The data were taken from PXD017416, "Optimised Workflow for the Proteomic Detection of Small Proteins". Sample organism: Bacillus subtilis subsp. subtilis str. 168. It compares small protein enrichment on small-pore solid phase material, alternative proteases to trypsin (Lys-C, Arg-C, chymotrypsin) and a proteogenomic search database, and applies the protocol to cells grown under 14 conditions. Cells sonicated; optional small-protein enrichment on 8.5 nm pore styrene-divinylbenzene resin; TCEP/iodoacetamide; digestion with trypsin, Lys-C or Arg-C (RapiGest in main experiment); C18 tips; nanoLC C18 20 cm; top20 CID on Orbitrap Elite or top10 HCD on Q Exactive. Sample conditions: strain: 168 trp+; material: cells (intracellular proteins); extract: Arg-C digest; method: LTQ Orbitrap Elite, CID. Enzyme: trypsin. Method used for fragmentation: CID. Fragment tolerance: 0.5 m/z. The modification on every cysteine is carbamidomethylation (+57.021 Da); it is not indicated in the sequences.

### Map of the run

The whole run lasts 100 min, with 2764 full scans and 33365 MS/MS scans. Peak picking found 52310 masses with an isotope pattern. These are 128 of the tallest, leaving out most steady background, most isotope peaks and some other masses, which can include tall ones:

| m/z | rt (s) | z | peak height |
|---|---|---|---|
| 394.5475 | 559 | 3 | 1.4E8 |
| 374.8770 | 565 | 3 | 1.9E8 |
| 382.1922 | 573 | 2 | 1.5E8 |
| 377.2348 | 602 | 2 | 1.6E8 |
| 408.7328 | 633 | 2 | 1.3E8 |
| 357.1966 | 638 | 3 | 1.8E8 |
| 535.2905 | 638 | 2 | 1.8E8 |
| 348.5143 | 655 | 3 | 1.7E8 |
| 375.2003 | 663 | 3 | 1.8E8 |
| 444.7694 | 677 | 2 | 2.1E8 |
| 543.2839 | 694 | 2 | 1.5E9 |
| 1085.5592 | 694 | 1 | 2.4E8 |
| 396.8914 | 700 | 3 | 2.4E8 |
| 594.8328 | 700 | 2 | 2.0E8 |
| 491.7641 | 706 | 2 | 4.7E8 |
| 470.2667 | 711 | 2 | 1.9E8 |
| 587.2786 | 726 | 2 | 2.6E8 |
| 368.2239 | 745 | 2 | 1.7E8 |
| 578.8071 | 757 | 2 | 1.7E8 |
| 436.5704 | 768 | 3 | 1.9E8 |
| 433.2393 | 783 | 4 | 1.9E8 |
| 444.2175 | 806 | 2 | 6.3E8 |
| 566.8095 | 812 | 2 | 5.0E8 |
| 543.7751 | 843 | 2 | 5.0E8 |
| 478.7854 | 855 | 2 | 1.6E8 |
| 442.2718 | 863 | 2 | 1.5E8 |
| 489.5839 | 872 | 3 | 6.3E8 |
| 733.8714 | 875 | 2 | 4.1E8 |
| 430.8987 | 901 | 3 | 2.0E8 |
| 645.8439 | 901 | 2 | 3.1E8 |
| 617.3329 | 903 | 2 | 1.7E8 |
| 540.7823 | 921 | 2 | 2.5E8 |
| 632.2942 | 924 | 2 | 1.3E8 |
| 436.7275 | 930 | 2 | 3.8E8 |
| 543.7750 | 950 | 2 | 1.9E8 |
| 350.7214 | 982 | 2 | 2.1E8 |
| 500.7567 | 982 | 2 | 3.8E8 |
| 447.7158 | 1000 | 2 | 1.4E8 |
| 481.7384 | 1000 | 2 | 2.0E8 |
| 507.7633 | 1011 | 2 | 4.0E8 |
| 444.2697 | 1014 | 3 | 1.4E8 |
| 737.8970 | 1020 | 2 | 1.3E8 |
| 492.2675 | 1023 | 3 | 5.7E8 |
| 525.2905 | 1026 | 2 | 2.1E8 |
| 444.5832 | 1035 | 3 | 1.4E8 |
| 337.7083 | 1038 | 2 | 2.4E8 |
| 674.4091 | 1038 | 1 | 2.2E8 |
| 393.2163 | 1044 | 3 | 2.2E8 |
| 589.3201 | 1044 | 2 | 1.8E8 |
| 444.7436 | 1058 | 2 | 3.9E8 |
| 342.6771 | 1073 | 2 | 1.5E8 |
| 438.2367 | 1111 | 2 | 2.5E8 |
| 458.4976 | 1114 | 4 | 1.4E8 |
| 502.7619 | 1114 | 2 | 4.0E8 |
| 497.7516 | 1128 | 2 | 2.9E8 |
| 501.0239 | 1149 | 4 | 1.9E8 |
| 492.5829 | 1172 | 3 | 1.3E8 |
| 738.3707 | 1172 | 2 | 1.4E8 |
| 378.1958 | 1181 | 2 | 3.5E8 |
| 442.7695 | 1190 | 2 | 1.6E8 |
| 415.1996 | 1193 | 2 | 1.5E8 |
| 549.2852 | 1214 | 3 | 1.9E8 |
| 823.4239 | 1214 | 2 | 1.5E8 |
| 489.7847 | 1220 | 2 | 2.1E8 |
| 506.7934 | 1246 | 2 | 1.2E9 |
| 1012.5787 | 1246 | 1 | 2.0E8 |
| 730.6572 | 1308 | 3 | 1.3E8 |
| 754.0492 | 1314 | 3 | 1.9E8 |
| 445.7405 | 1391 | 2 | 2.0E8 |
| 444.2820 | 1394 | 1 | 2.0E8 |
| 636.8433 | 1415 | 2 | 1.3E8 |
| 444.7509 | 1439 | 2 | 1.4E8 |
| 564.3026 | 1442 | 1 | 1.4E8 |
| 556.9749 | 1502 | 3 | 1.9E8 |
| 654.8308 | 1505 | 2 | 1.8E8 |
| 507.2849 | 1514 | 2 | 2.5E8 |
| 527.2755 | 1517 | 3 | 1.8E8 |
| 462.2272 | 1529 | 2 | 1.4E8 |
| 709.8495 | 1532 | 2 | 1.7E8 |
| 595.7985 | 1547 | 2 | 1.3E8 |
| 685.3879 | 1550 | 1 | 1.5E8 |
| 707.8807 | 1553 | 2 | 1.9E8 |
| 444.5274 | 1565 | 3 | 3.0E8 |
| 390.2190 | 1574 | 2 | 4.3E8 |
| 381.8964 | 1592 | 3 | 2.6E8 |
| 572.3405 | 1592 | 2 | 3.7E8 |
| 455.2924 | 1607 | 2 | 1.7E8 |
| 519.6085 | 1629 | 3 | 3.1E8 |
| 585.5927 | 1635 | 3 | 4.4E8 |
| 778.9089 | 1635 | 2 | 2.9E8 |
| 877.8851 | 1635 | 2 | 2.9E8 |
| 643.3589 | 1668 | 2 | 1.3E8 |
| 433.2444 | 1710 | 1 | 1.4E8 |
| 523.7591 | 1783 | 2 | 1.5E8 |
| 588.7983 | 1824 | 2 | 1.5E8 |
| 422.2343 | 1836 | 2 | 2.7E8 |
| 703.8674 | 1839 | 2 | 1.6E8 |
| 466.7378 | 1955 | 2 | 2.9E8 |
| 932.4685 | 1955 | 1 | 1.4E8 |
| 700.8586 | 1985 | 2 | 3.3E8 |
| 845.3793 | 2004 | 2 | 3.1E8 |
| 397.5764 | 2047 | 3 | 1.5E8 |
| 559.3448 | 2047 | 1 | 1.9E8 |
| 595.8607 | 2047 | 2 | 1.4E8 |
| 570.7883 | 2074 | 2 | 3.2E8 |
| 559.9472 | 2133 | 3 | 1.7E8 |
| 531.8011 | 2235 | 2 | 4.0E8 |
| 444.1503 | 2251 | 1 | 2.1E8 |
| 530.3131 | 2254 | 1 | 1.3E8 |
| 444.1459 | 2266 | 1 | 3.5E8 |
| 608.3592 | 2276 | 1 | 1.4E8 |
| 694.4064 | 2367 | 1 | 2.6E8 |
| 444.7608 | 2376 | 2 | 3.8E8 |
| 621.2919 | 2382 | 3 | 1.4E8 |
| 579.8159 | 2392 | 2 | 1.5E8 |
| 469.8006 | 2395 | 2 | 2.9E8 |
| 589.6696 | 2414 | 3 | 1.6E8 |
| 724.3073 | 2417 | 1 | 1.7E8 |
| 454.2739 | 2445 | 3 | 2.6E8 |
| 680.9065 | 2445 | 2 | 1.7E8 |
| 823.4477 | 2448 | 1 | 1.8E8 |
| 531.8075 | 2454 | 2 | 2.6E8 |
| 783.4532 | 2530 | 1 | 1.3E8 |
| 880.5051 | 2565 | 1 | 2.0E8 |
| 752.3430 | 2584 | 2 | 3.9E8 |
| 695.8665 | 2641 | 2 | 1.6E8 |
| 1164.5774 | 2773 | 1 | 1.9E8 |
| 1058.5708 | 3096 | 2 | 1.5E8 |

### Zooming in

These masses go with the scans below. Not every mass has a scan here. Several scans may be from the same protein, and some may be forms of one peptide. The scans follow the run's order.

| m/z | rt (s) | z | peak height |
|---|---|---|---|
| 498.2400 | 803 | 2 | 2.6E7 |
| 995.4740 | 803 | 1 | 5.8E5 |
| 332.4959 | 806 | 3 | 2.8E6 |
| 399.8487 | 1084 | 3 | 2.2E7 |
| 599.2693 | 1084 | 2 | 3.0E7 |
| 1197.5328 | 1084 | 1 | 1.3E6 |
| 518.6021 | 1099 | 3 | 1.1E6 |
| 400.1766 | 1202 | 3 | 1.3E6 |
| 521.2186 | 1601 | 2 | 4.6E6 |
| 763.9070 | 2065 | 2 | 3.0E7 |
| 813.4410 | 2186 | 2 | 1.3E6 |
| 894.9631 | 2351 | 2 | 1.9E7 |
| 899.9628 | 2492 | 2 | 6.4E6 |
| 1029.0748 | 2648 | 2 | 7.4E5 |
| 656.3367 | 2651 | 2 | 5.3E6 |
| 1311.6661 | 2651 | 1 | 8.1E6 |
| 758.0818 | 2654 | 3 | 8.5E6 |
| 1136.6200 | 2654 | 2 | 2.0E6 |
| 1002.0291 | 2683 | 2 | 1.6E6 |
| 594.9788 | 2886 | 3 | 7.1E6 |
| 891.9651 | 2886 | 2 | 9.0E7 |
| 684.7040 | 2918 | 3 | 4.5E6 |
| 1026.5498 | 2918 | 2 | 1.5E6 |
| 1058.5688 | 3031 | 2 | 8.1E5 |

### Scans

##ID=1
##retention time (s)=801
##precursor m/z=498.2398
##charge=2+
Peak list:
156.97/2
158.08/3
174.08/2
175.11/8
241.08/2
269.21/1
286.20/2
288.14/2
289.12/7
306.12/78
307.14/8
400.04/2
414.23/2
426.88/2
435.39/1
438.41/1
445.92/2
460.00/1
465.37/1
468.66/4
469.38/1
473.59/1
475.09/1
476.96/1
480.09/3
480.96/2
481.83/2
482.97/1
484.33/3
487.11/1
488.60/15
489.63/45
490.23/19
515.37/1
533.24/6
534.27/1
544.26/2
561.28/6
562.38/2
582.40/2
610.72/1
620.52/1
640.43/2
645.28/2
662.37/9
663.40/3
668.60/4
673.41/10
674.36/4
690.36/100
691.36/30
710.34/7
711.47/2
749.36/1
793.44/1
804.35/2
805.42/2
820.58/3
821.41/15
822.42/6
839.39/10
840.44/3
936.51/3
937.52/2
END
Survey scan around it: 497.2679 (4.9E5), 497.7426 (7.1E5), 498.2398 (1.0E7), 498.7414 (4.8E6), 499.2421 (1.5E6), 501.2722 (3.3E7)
What each peak is:
175.11  y1
306.12  y2
582.40  y4
710.34  y5
839.39  y6
561.28  b4
690.36  b5
821.41  b6
158.08  y1-NH3
289.12  y2-NH3
673.41  b5-NH3
533.24  a4
662.37  a5
489.63  prec-H2O 2+
562.38  b4 13C
674.36  b5-NH3 13C
691.36  b5 13C
711.47  y5 13C
840.44  y6 13C
Rank 1: REQFEMR
How sure: very high, 99%

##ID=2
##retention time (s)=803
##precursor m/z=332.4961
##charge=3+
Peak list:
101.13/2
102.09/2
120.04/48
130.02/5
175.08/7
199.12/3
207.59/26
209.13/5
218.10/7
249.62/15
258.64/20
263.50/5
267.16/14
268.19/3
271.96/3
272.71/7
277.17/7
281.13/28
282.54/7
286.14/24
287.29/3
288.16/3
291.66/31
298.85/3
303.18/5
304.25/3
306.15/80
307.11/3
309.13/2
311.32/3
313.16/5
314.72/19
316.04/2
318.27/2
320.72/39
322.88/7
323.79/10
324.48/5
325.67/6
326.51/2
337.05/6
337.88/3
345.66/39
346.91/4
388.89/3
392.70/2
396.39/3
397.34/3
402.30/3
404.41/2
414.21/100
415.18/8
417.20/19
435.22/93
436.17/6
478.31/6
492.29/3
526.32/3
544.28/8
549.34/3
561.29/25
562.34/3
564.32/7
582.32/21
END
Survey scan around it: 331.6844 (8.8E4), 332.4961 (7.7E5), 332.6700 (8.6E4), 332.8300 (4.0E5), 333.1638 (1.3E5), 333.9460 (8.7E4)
The same neutral mass as scan 1, at another charge and at about the same time. Recurring here: scan 1's b4, y1, y2 and y4.
What each peak is:
175.08  y1
306.15  y2
435.22  y3
582.32  y4
291.66  y4 2+
286.14  b2
414.21  b3
207.59  b3 2+
561.29  b4
281.13  b4 2+
345.66  b5 2+
417.20  y3-H2O
544.28  b4-NH3
120.04  immonium F
415.18  b3 13C
436.17  y3 13C
562.34  b4 13C
Rank 1: REQFEMR
How sure: very high, 99%

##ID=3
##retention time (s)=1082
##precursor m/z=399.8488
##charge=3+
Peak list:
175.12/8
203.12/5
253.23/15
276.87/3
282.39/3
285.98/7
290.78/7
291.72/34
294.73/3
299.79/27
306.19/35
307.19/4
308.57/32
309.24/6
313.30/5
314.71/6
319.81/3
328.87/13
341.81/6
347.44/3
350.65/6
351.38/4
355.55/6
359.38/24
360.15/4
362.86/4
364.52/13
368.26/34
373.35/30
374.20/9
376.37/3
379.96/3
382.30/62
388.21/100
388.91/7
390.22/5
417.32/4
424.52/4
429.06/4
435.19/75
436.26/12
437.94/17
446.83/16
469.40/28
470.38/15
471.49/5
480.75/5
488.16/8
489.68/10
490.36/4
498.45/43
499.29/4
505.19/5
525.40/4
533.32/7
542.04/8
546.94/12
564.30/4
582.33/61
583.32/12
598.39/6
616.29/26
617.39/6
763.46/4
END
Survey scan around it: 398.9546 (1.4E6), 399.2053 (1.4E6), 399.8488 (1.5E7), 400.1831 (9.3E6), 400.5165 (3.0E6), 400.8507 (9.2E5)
Against scan 2, this peptide measures about 202.06 Da heavier. The peaks in common include that scan's y2, y3, y4 and y4 2+. Shifted by that mass, divided by the ion's charge: that scan's b2 to 488.16 (b4 here), b3 to 616.29 (b5 here), b3 2+ to 308.57 (b5 2+ here), b4 to 763.46 (b6 here), b4 2+ to 382.30 (b6 2+ here).
What each peak is:
306.19  y2
435.19  y3
582.33  y4
291.72  y4 2+
498.45  y7 2+
203.12  b2
488.16  b4
616.29  b5
308.57  b5 2+
763.46  b6
382.30  b6 2+
446.83  b7 2+
299.79  b5-H2O 2+
373.35  b6-H2O 2+
437.94  b7-H2O 2+
436.26  y3 13C
583.32  y4 13C
617.39  b5 13C
Rank 1: DSREQFEMR
How sure: very high, 99%

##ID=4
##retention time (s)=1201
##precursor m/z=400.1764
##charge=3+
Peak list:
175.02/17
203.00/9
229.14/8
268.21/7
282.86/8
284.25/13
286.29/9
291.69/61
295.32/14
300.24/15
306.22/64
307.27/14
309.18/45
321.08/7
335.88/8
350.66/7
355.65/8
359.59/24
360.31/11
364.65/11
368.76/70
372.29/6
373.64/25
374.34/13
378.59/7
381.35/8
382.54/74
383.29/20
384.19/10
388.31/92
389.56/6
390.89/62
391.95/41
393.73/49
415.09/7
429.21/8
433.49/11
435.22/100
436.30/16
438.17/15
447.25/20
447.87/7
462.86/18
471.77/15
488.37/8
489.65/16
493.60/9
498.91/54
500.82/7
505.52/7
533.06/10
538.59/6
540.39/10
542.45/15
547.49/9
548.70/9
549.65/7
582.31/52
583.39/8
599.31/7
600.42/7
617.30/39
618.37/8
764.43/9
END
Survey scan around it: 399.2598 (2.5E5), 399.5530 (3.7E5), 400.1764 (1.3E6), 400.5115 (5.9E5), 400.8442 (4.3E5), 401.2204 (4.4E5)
Against scan 3, the neutral mass is about 0.98 Da heavier. Recurring here: scan 3's b4, b6 2+, b7 2+, y2, y3, y4, y4 2+ and y7 2+.
What each peak is:
306.22  y2
435.22  y3
582.31  y4
291.69  y4 2+
498.91  y7 2+
542.45  y8 2+
488.37  b4
617.30  b5
309.18  b5 2+
764.43  b6
382.54  b6 2+
447.25  b7 2+
282.86  y4-H2O 2+
599.31  b5-H2O
300.24  b5-H2O 2+
438.17  b7-H2O 2+
175.02  y1 or a2
436.30  y3 13C
583.39  y4 13C
618.37  b5 13C
Rank 1: DSREQ(deam)FEMR
How sure: high, 85%
Alternative assignments: DSR(cit)EQFEMR (very low, 10%)

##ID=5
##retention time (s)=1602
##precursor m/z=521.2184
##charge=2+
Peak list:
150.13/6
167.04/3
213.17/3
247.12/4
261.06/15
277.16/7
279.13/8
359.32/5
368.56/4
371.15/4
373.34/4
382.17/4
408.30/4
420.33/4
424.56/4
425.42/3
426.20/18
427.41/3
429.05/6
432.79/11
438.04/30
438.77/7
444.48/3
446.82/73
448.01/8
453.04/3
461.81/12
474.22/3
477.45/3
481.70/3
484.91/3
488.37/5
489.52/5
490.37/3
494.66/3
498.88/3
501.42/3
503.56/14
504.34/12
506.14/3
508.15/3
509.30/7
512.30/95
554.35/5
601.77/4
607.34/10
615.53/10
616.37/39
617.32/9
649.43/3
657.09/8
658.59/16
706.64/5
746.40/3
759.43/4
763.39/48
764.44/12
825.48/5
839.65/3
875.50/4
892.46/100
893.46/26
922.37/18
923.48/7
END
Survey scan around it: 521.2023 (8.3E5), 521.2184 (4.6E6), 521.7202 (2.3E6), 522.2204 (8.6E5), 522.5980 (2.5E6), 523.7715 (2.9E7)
Compared with scan 3, the neutral mass is about 156.10 Da lighter. The peaks in common include scan 3's b4, b5, b6 and b7 2+. Shifted by that mass: scan 3's y2 to 150.13 (y1 here), y3 to 279.13 (y2 here), y4 to 426.20 (y3 here).
What each peak is:
150.13  y1
279.13  y2
426.20  y3
554.35  y4
359.32  b3
488.37  b4
616.37  b5
763.39  b6
892.46  b7
446.82  b7 2+
261.06  y2-H2O
408.30  y3-H2O
746.40  b6-NH3
512.30  prec-H2O 2+
617.32  b5 13C
764.44  b6 13C
893.46  b7 13C
Rank 1: DSREQFEM
How sure: very high, 99%

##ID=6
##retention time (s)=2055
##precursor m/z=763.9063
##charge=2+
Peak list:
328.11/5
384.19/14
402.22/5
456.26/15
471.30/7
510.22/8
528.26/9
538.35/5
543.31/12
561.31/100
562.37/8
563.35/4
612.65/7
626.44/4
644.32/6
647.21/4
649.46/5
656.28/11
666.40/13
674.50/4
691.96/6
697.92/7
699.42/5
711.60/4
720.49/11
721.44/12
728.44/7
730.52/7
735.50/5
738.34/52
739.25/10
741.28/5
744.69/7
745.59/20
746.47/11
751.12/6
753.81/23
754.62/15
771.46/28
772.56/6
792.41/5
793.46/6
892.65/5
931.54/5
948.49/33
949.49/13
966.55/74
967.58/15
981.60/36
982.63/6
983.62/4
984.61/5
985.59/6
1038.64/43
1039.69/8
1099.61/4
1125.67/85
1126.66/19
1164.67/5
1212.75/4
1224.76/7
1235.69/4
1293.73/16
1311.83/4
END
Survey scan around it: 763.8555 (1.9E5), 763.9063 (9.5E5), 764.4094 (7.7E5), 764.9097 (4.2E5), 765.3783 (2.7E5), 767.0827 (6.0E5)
What each peak is:
561.31  y5
674.50  y6
771.46  y7
981.60  y9
1038.64  y10
1125.67  y11
1224.76  y12
1311.83  y13
691.96  y14 2+
720.49  y15 2+
402.22  b5
966.55  b11
1164.67  b13
1293.73  b14
543.31  y5-H2O
384.19  b5-H2O
471.30  b6-H2O
528.26  b7-H2O
738.34  b9-H2O
948.49  b11-H2O
728.44  a9
656.28  y13 2+ or y6-H2O
562.37  y5 13C
739.25  b9-H2O 13C
772.56  y7 13C
949.49  b11-H2O 13C
967.58  b11 13C
982.63  y9 13C
1039.69  y10 13C
1126.66  y11 13C
Rank 1: SGASVSGPIPLPTEKS
How sure: very high, 99%

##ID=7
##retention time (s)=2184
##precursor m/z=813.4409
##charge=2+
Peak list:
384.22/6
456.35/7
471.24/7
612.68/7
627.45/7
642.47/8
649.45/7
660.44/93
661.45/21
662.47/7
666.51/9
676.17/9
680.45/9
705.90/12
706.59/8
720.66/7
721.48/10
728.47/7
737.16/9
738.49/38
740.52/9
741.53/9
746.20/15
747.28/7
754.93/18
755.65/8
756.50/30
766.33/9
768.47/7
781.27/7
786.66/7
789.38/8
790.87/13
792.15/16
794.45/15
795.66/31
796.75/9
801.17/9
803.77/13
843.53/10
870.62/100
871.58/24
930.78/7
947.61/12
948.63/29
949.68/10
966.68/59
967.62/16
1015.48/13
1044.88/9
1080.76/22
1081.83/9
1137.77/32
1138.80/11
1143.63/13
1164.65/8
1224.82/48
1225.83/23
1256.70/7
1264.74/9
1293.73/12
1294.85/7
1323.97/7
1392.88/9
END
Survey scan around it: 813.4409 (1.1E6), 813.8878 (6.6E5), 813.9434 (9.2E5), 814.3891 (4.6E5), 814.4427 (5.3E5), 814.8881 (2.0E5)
Relative to scan 6, the neutral mass is about 99.07 Da heavier. Recurring here: scan 6's b11, b13 and b14. Shifted by that mass: scan 6's y5 to 660.44 (y6 here), y7 to 870.62 (y8 here), y9 to 1080.76 (y10 here), y10 to 1137.77 (y11 here), y11 to 1224.82 (y12 here).
What each peak is:
660.44  y6
870.62  y8
1080.76  y10
1137.77  y11
1224.82  y12
1323.97  y13
741.53  y15 2+
756.50  b9
966.68  b11
1164.65  b13
1293.73  b14
642.47  y6-H2O
1392.88  y14-H2O
384.22  b5-H2O
471.24  b6-H2O
738.49  b9-H2O
948.63  b11-H2O
728.47  a9
661.45  y6 13C
871.58  y8 13C
949.68  b11-H2O 13C
967.62  b11 13C
1081.83  y10 13C
1138.80  y11 13C
1225.83  y12 13C
1294.85  b14 13C
Rank 1: SGASVSGPIPLPTEKSV
How sure: very high, 99%

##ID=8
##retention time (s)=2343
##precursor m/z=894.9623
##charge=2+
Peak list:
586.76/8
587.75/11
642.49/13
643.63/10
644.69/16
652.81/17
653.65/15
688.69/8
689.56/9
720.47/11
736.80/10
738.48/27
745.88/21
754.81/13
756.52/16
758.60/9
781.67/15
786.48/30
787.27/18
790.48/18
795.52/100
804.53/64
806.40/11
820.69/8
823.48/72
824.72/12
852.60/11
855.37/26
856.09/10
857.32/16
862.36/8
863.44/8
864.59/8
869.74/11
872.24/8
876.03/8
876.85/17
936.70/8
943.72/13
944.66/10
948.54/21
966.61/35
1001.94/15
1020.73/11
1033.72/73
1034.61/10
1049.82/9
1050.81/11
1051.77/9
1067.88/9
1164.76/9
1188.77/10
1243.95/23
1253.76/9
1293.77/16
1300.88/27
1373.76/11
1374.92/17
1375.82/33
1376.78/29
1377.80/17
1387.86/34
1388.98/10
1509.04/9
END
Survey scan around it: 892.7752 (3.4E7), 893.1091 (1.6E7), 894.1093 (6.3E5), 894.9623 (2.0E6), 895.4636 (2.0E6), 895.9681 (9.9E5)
Compared with scan 7, this peptide measures about 163.04 Da heavier. The peaks in common include that scan's b9, b11, b13 and b14. Shifted by that mass: that scan's y6 to 823.48 (y7 here), y8 to 1033.72 (y9 here), y10 to 1243.95 (y11 here), y11 to 1300.88 (y12 here), y12 to 1387.86 (y13 here).
What each peak is:
823.48  y7
936.70  y8
1033.72  y9
1243.95  y11
1300.88  y12
1387.86  y13
756.52  b9
966.61  b11
1164.76  b13
1293.77  b14
1509.04  b16
804.53  b17 2+
738.48  b9-H2O
948.54  b11-H2O
1034.61  y9 13C
1388.98  y13 13C
Rank 1: SGASVSGPIPLPTEKSVY
How sure: very high, 99%

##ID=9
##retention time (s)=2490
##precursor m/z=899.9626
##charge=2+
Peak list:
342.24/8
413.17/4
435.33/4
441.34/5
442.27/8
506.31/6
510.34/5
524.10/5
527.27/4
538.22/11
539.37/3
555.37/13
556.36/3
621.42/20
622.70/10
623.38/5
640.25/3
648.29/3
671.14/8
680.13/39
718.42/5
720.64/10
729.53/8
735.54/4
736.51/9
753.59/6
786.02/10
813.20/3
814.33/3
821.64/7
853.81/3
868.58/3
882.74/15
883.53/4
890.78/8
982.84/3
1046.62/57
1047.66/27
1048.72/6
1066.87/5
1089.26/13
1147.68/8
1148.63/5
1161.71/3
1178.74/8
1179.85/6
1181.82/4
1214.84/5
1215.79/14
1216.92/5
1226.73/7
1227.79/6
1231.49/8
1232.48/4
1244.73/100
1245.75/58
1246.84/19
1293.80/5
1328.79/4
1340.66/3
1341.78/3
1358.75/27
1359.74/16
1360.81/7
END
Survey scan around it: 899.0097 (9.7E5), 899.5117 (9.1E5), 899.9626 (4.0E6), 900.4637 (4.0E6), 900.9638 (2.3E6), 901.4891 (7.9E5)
What each peak is:
435.33  y3
506.31  y4
621.42  y5
821.64  y7
1046.62  y9
1147.68  y10
1244.73  y11
1358.75  y12
680.13  y12 2+
729.53  y13 2+
786.02  y14 2+
342.24  b3
441.34  b4
555.37  b5
753.59  b7
1178.74  b11
1293.80  b12
1226.73  y11-H2O
1340.66  y12-H2O
671.14  y12-H2O 2+
735.54  b7-H2O
736.51  b7-NH3
1161.71  b11-NH3
720.64  y13-H2O 2+ or y6
556.36  b5 13C
1047.66  y9 13C
1148.63  y10 13C
1179.85  b11 13C
1245.75  y11 13C
1359.74  y12 13C
Rank 1: IDIVNPTPQTVDALM(ox)R
How sure: very high, 99%

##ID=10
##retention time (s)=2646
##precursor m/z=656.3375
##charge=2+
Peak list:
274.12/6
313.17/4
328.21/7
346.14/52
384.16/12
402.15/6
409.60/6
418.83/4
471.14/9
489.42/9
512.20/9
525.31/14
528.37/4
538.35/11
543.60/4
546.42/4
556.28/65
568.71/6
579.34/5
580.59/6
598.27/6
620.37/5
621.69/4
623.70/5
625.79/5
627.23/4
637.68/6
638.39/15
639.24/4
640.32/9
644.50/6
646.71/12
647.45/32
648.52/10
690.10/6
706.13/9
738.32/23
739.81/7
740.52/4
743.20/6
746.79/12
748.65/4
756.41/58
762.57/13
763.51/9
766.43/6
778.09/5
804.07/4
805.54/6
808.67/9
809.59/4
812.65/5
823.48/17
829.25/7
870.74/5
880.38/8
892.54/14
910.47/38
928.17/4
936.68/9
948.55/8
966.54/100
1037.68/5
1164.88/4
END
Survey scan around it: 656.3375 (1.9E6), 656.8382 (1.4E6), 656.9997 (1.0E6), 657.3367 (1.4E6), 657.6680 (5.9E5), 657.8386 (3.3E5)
Against scan 6, the neutral mass is about 215.14 Da lighter. Recurring here: scan 6's b5 and b11. Shifted by that mass: scan 6's y5 to 346.14 (y3 here), y7 to 556.28 (y5 here), y9 to 766.43 (y7 here), y10 to 823.48 (y8 here), y11 to 910.47 (y9 here).
What each peak is:
346.14  y3
556.28  y5
766.43  y7
823.48  y8
910.47  y9
402.15  b5
489.42  b6
756.41  b9
966.54  b11
328.21  y3-H2O
538.35  y5-H2O
805.54  y8-H2O
892.54  y9-H2O
384.16  b5-H2O
471.14  b6-H2O
528.37  b7-H2O
738.32  b9-H2O
948.55  b11-H2O
647.45  prec-H2O 2+
Rank 1: SGASVSGPIPLPTE
How sure: high, 90%

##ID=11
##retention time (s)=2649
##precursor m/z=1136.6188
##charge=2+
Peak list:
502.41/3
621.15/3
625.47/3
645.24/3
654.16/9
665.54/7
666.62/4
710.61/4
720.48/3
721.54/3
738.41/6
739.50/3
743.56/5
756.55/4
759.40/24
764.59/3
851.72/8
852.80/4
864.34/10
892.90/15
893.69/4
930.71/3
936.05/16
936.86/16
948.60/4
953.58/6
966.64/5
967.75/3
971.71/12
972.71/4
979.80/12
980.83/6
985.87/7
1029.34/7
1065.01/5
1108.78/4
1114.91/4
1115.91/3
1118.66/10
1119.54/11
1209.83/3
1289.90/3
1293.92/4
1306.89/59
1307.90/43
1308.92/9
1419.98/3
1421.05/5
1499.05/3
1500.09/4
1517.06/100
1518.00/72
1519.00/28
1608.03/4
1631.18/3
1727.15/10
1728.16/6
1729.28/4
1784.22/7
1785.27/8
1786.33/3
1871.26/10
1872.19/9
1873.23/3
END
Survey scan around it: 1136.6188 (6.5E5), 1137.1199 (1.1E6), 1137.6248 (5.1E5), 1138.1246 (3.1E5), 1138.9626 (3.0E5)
Relative to scan 8, the neutral mass is about 483.31 Da heavier. Recurring here: scan 8's b9, b11 and b14. Shifted by that mass: that scan's y7 to 1306.89 (y11 here), y8 to 1419.98 (y12 here), y9 to 1517.06 (y13 here), y11 to 1727.15 (y15 here), y12 to 1784.22 (y16 here).
What each peak is:
502.41  y4
665.54  y5
764.59  y6
851.72  y7
979.80  y8
1108.78  y9
1209.83  y10
1306.89  y11
654.16  y11 2+
1419.98  y12
710.61  y12 2+
1517.06  y13
759.40  y13 2+
1727.15  y15
864.34  y15 2+
1784.22  y16
892.90  y16 2+
1871.26  y17
936.05  y17 2+
985.87  y18 2+
1029.34  y19 2+
1065.01  y20 2+
756.55  b9
966.64  b11
1293.92  b14
1608.03  b17
1872.19  b19
1289.90  y11-NH3
1499.05  y13-H2O
1500.09  y13-NH3
625.47  b8-H2O
738.41  b9-H2O
948.60  b11-H2O
666.62  y5 13C
852.80  y7 13C
967.75  b11 13C
980.83  y8 13C
1307.90  y11 13C
1518.00  y13 13C
1728.16  y15 13C
1785.27  y16 13C
1873.23  b19 13C
Rank 1: SGASVSGPIPLPTEKSVYTILR
How sure: very high, 99%

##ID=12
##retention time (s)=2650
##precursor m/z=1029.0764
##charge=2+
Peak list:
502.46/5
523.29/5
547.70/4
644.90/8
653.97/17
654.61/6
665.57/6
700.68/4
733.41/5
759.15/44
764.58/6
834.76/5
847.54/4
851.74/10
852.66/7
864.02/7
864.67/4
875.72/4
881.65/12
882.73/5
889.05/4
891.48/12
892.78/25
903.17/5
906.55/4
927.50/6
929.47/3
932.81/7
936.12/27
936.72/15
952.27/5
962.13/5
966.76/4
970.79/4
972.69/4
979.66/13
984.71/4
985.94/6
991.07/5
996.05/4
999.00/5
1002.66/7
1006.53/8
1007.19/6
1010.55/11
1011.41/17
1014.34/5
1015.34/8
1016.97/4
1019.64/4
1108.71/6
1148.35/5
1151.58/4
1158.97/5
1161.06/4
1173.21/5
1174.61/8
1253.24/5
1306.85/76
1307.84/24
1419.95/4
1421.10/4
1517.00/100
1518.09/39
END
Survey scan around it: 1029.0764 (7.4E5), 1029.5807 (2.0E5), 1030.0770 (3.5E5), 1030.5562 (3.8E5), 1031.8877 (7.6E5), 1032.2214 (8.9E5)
Relative to scan 11, this peptide measures about 215.08 Da lighter. Recurring here: scan 11's y9, y11, y11 2+, y12, y13, y13 2+, y16 2+ and y17 2+.
What each peak is:
502.46  y4
665.57  y5
764.58  y6
851.74  y7
979.66  y8
1108.71  y9
1306.85  y11
653.97  y11 2+
1419.95  y12
1517.00  y13
759.15  y13 2+
892.78  y16 2+
936.12  y17 2+
644.90  y11-H2O 2+
523.29  b6-H2O
1307.84  y11 13C
1518.09  y13 13C
Rank 1: SVSGPIPLPTEKSVYTILR
How sure: very high, 99%

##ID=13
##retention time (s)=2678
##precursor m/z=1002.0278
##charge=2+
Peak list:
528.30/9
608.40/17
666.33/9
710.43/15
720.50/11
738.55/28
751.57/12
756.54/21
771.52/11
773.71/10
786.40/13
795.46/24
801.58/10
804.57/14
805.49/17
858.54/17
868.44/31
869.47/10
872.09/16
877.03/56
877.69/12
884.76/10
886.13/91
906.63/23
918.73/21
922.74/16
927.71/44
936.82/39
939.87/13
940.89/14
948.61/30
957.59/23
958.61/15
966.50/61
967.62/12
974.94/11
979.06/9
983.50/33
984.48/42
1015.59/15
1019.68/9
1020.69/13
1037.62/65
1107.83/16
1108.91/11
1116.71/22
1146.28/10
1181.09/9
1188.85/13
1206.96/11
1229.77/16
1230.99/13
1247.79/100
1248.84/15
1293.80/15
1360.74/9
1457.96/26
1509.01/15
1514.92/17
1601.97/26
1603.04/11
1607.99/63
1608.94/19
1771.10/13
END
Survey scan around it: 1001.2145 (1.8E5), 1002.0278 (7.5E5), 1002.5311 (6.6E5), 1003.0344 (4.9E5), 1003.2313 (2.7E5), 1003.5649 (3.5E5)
Against scan 8, this peptide measures about 214.13 Da heavier. Recurring here: scan 8's b9, b11, b14, b16 and b17 2+. Shifted by that mass: scan 8's y7 to 1037.62 (y9 here), y9 to 1247.79 (y11 here), y11 to 1457.96 (y13 here), y12 to 1514.92 (y14 here), y13 to 1601.97 (y15 here).
What each peak is:
710.43  y6
1037.62  y9
1247.79  y11
1360.74  y12
1457.96  y13
1514.92  y14
1601.97  y15
801.58  y15 2+
756.54  b9
966.50  b11
1293.80  b14
1509.01  b16
1607.99  b17
804.57  b17 2+
1771.10  b18
886.13  b18 2+
936.82  b19 2+
1020.69  y9-NH3
1229.77  y11-H2O
528.30  b7-H2O
738.55  b9-H2O
948.61  b11-H2O
967.62  b11 13C
1248.84  y11 13C
1603.04  y15 13C
1608.94  b17 13C
Rank 1: SGASVSGPIPLPTEKSVYTI
How sure: very high, 99%

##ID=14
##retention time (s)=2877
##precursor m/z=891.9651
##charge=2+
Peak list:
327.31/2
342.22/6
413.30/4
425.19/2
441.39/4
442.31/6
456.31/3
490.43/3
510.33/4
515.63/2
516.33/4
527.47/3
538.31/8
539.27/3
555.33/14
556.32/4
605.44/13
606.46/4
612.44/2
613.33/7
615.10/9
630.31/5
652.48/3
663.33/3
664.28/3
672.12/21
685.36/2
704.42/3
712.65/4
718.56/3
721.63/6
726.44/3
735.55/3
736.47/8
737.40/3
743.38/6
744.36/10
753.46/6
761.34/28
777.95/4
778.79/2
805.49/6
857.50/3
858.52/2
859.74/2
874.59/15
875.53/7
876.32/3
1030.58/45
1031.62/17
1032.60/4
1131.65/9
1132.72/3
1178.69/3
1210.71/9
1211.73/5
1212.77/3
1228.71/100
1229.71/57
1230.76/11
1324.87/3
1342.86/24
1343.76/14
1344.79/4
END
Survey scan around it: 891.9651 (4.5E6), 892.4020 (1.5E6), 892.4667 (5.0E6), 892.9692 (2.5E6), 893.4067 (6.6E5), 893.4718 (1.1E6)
Relative to scan 9, the neutral mass is about 15.99 Da lighter. Shared peaks include scan 9's b3, b4, b5, b7 and b11. Moved by the same mass: scan 9's y4 to 490.43, y5 to 605.44, y7 to 805.49, y9 to 1030.58, y10 to 1131.65.
What each peak is:
490.43  y4
605.44  y5
704.42  y6
805.49  y7
1030.58  y9
1131.65  y10
1228.71  y11
615.10  y11 2+
1342.86  y12
672.12  y12 2+
721.63  y13 2+
777.95  y14 2+
342.22  b3
441.39  b4
555.33  b5
652.48  b6
753.46  b7
1178.69  b11
1210.71  y11-H2O
538.31  b5-NH3
735.55  b7-H2O
736.47  b7-NH3
413.30  a4
527.47  a5
539.27  b5-NH3 13C
556.32  b5 13C
606.46  y5 13C
737.40  b7-NH3 13C
1031.62  y9 13C
1132.72  y10 13C
1229.71  y11 13C
1343.76  y12 13C
Rank 1: IDIVNPTPQTVDALMR
How sure: very high, 99%

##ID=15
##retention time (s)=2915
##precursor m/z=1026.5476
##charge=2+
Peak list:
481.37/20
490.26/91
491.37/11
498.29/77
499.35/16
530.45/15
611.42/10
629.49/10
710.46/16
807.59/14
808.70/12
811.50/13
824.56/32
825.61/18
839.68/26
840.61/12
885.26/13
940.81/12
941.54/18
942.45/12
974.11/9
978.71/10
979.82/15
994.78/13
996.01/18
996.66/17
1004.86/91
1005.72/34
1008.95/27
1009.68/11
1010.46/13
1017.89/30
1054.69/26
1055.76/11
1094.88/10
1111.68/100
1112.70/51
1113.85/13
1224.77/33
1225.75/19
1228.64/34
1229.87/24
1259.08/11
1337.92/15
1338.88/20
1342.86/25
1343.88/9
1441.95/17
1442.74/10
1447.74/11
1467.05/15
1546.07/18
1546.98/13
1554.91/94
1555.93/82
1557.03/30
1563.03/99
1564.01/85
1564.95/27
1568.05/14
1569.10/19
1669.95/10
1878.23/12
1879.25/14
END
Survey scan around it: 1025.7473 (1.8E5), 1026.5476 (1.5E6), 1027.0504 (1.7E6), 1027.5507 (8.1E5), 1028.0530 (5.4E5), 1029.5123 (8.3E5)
Relative to scan 14, this peptide measures about 269.16 Da heavier. The peaks in common include that scan's y4, y11 and y12. Moved by the same mass: scan 14's b3 to 611.42 (b5 here), b4 to 710.46 (b6 here), b5 to 824.56 (b7 here), b11 to 1447.74 (b13 here).
What each peak is:
490.26  y4
1228.64  y11
1342.86  y12
1441.95  y13
1554.91  y14
1669.95  y15
498.29  b4
611.42  b5
710.46  b6
824.56  b7
1447.74  b13
1563.03  b14
481.37  b4-NH3
807.59  b7-NH3
1017.89  prec-H2O 2+
491.37  y4 13C
499.35  b4 13C
825.61  b7 13C
1343.88  y12 13C
1555.93  y14 13C
1564.01  b14 13C
Rank 1: RLIDIVNPTPQTVDALMR
How sure: high, 90%

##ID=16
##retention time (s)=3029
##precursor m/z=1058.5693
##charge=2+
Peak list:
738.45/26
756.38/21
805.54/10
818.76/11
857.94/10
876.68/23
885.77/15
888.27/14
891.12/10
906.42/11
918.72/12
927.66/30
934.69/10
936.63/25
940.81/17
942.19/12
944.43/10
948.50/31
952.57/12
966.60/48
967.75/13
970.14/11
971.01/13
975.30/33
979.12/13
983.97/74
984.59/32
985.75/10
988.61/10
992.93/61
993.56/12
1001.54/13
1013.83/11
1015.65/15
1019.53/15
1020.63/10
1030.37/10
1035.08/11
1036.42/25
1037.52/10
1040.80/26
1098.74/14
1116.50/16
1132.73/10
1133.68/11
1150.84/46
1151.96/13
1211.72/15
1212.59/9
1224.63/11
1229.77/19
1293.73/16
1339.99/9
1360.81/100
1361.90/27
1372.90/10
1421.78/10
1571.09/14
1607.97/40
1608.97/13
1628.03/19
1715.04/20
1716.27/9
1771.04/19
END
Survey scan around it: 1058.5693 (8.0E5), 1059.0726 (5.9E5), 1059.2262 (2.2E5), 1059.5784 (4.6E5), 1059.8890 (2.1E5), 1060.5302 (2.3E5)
Relative to scan 13, the neutral mass is about 113.08 Da heavier. The peaks in common include scan 13's b9, b11, b14, b17 and b18. Shifted by that mass: scan 13's y9 to 1150.84 (y10 here), y11 to 1360.81 (y12 here), y13 to 1571.09 (y14 here), y14 to 1628.03 (y15 here), y15 to 1715.04 (y16 here).
What each peak is:
952.57  y8
1150.84  y10
1360.81  y12
1571.09  y14
1628.03  y15
1715.04  y16
756.38  b9
966.60  b11
1293.73  b14
1421.78  b15
1607.97  b17
1771.04  b18
1132.73  y10-H2O
1133.68  y10-NH3
738.45  b9-H2O
948.50  b11-H2O
805.54  y7-H2O or y15-H2O 2+
967.75  b11 13C
1151.96  y10 13C
1361.90  y12 13C
1608.97  b17 13C
Rank 1: SGASVSGPIPLPTEKSVYTIL
How sure: very high, 99%

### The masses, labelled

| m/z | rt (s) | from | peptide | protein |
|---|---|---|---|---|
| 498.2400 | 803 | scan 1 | REQFEMR | rpsJ |
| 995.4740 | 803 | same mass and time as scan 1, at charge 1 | REQFEMR | rpsJ |
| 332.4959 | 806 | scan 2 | REQFEMR | rpsJ |
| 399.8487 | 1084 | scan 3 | DSREQFEMR | rpsJ |
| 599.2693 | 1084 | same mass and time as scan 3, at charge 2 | DSREQFEMR | rpsJ |
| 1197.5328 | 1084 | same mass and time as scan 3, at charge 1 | DSREQFEMR | rpsJ |
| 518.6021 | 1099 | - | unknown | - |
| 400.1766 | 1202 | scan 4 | DSREQ(deam)FEMR (site uncertain) | rpsJ |
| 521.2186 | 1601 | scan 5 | DSREQFEM | rpsJ |
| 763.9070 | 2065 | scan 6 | SGASVSGPIPLPTEKS | rpsJ |
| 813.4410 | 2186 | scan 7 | SGASVSGPIPLPTEKSV | rpsJ |
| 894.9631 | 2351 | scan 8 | SGASVSGPIPLPTEKSVY | rpsJ |
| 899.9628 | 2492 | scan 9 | IDIVNPTPQTVDALM(ox)R | rpsJ |
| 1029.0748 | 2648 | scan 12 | SVSGPIPLPTEKSVYTILR | rpsJ |
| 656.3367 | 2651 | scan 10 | SGASVSGPIPLPTE | rpsJ |
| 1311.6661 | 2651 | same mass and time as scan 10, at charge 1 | SGASVSGPIPLPTE | rpsJ |
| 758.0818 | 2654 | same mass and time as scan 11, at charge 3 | SGASVSGPIPLPTEKSVYTILR | rpsJ |
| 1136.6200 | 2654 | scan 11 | SGASVSGPIPLPTEKSVYTILR | rpsJ |
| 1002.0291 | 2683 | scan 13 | SGASVSGPIPLPTEKSVYTI | rpsJ |
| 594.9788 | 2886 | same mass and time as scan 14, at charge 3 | IDIVNPTPQTVDALMR | rpsJ |
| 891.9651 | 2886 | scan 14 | IDIVNPTPQTVDALMR | rpsJ |
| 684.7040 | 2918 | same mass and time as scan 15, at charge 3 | RLIDIVNPTPQTVDALMR | rpsJ |
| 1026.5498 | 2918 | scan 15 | RLIDIVNPTPQTVDALMR | rpsJ |
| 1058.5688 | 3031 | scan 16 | SGASVSGPIPLPTEKSVYTIL | rpsJ |

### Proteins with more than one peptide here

- Scans 1, 2, 3, 4, 5, 6, 7, 8, 9, 10, 11, 12, 13, 14, 15 and 16: 13 peptides of Small ribosomal subunit protein uS10 (rpsJ, P21471). These scans cover residues 32-53, 60-68 and 72-89 of its 102 residues.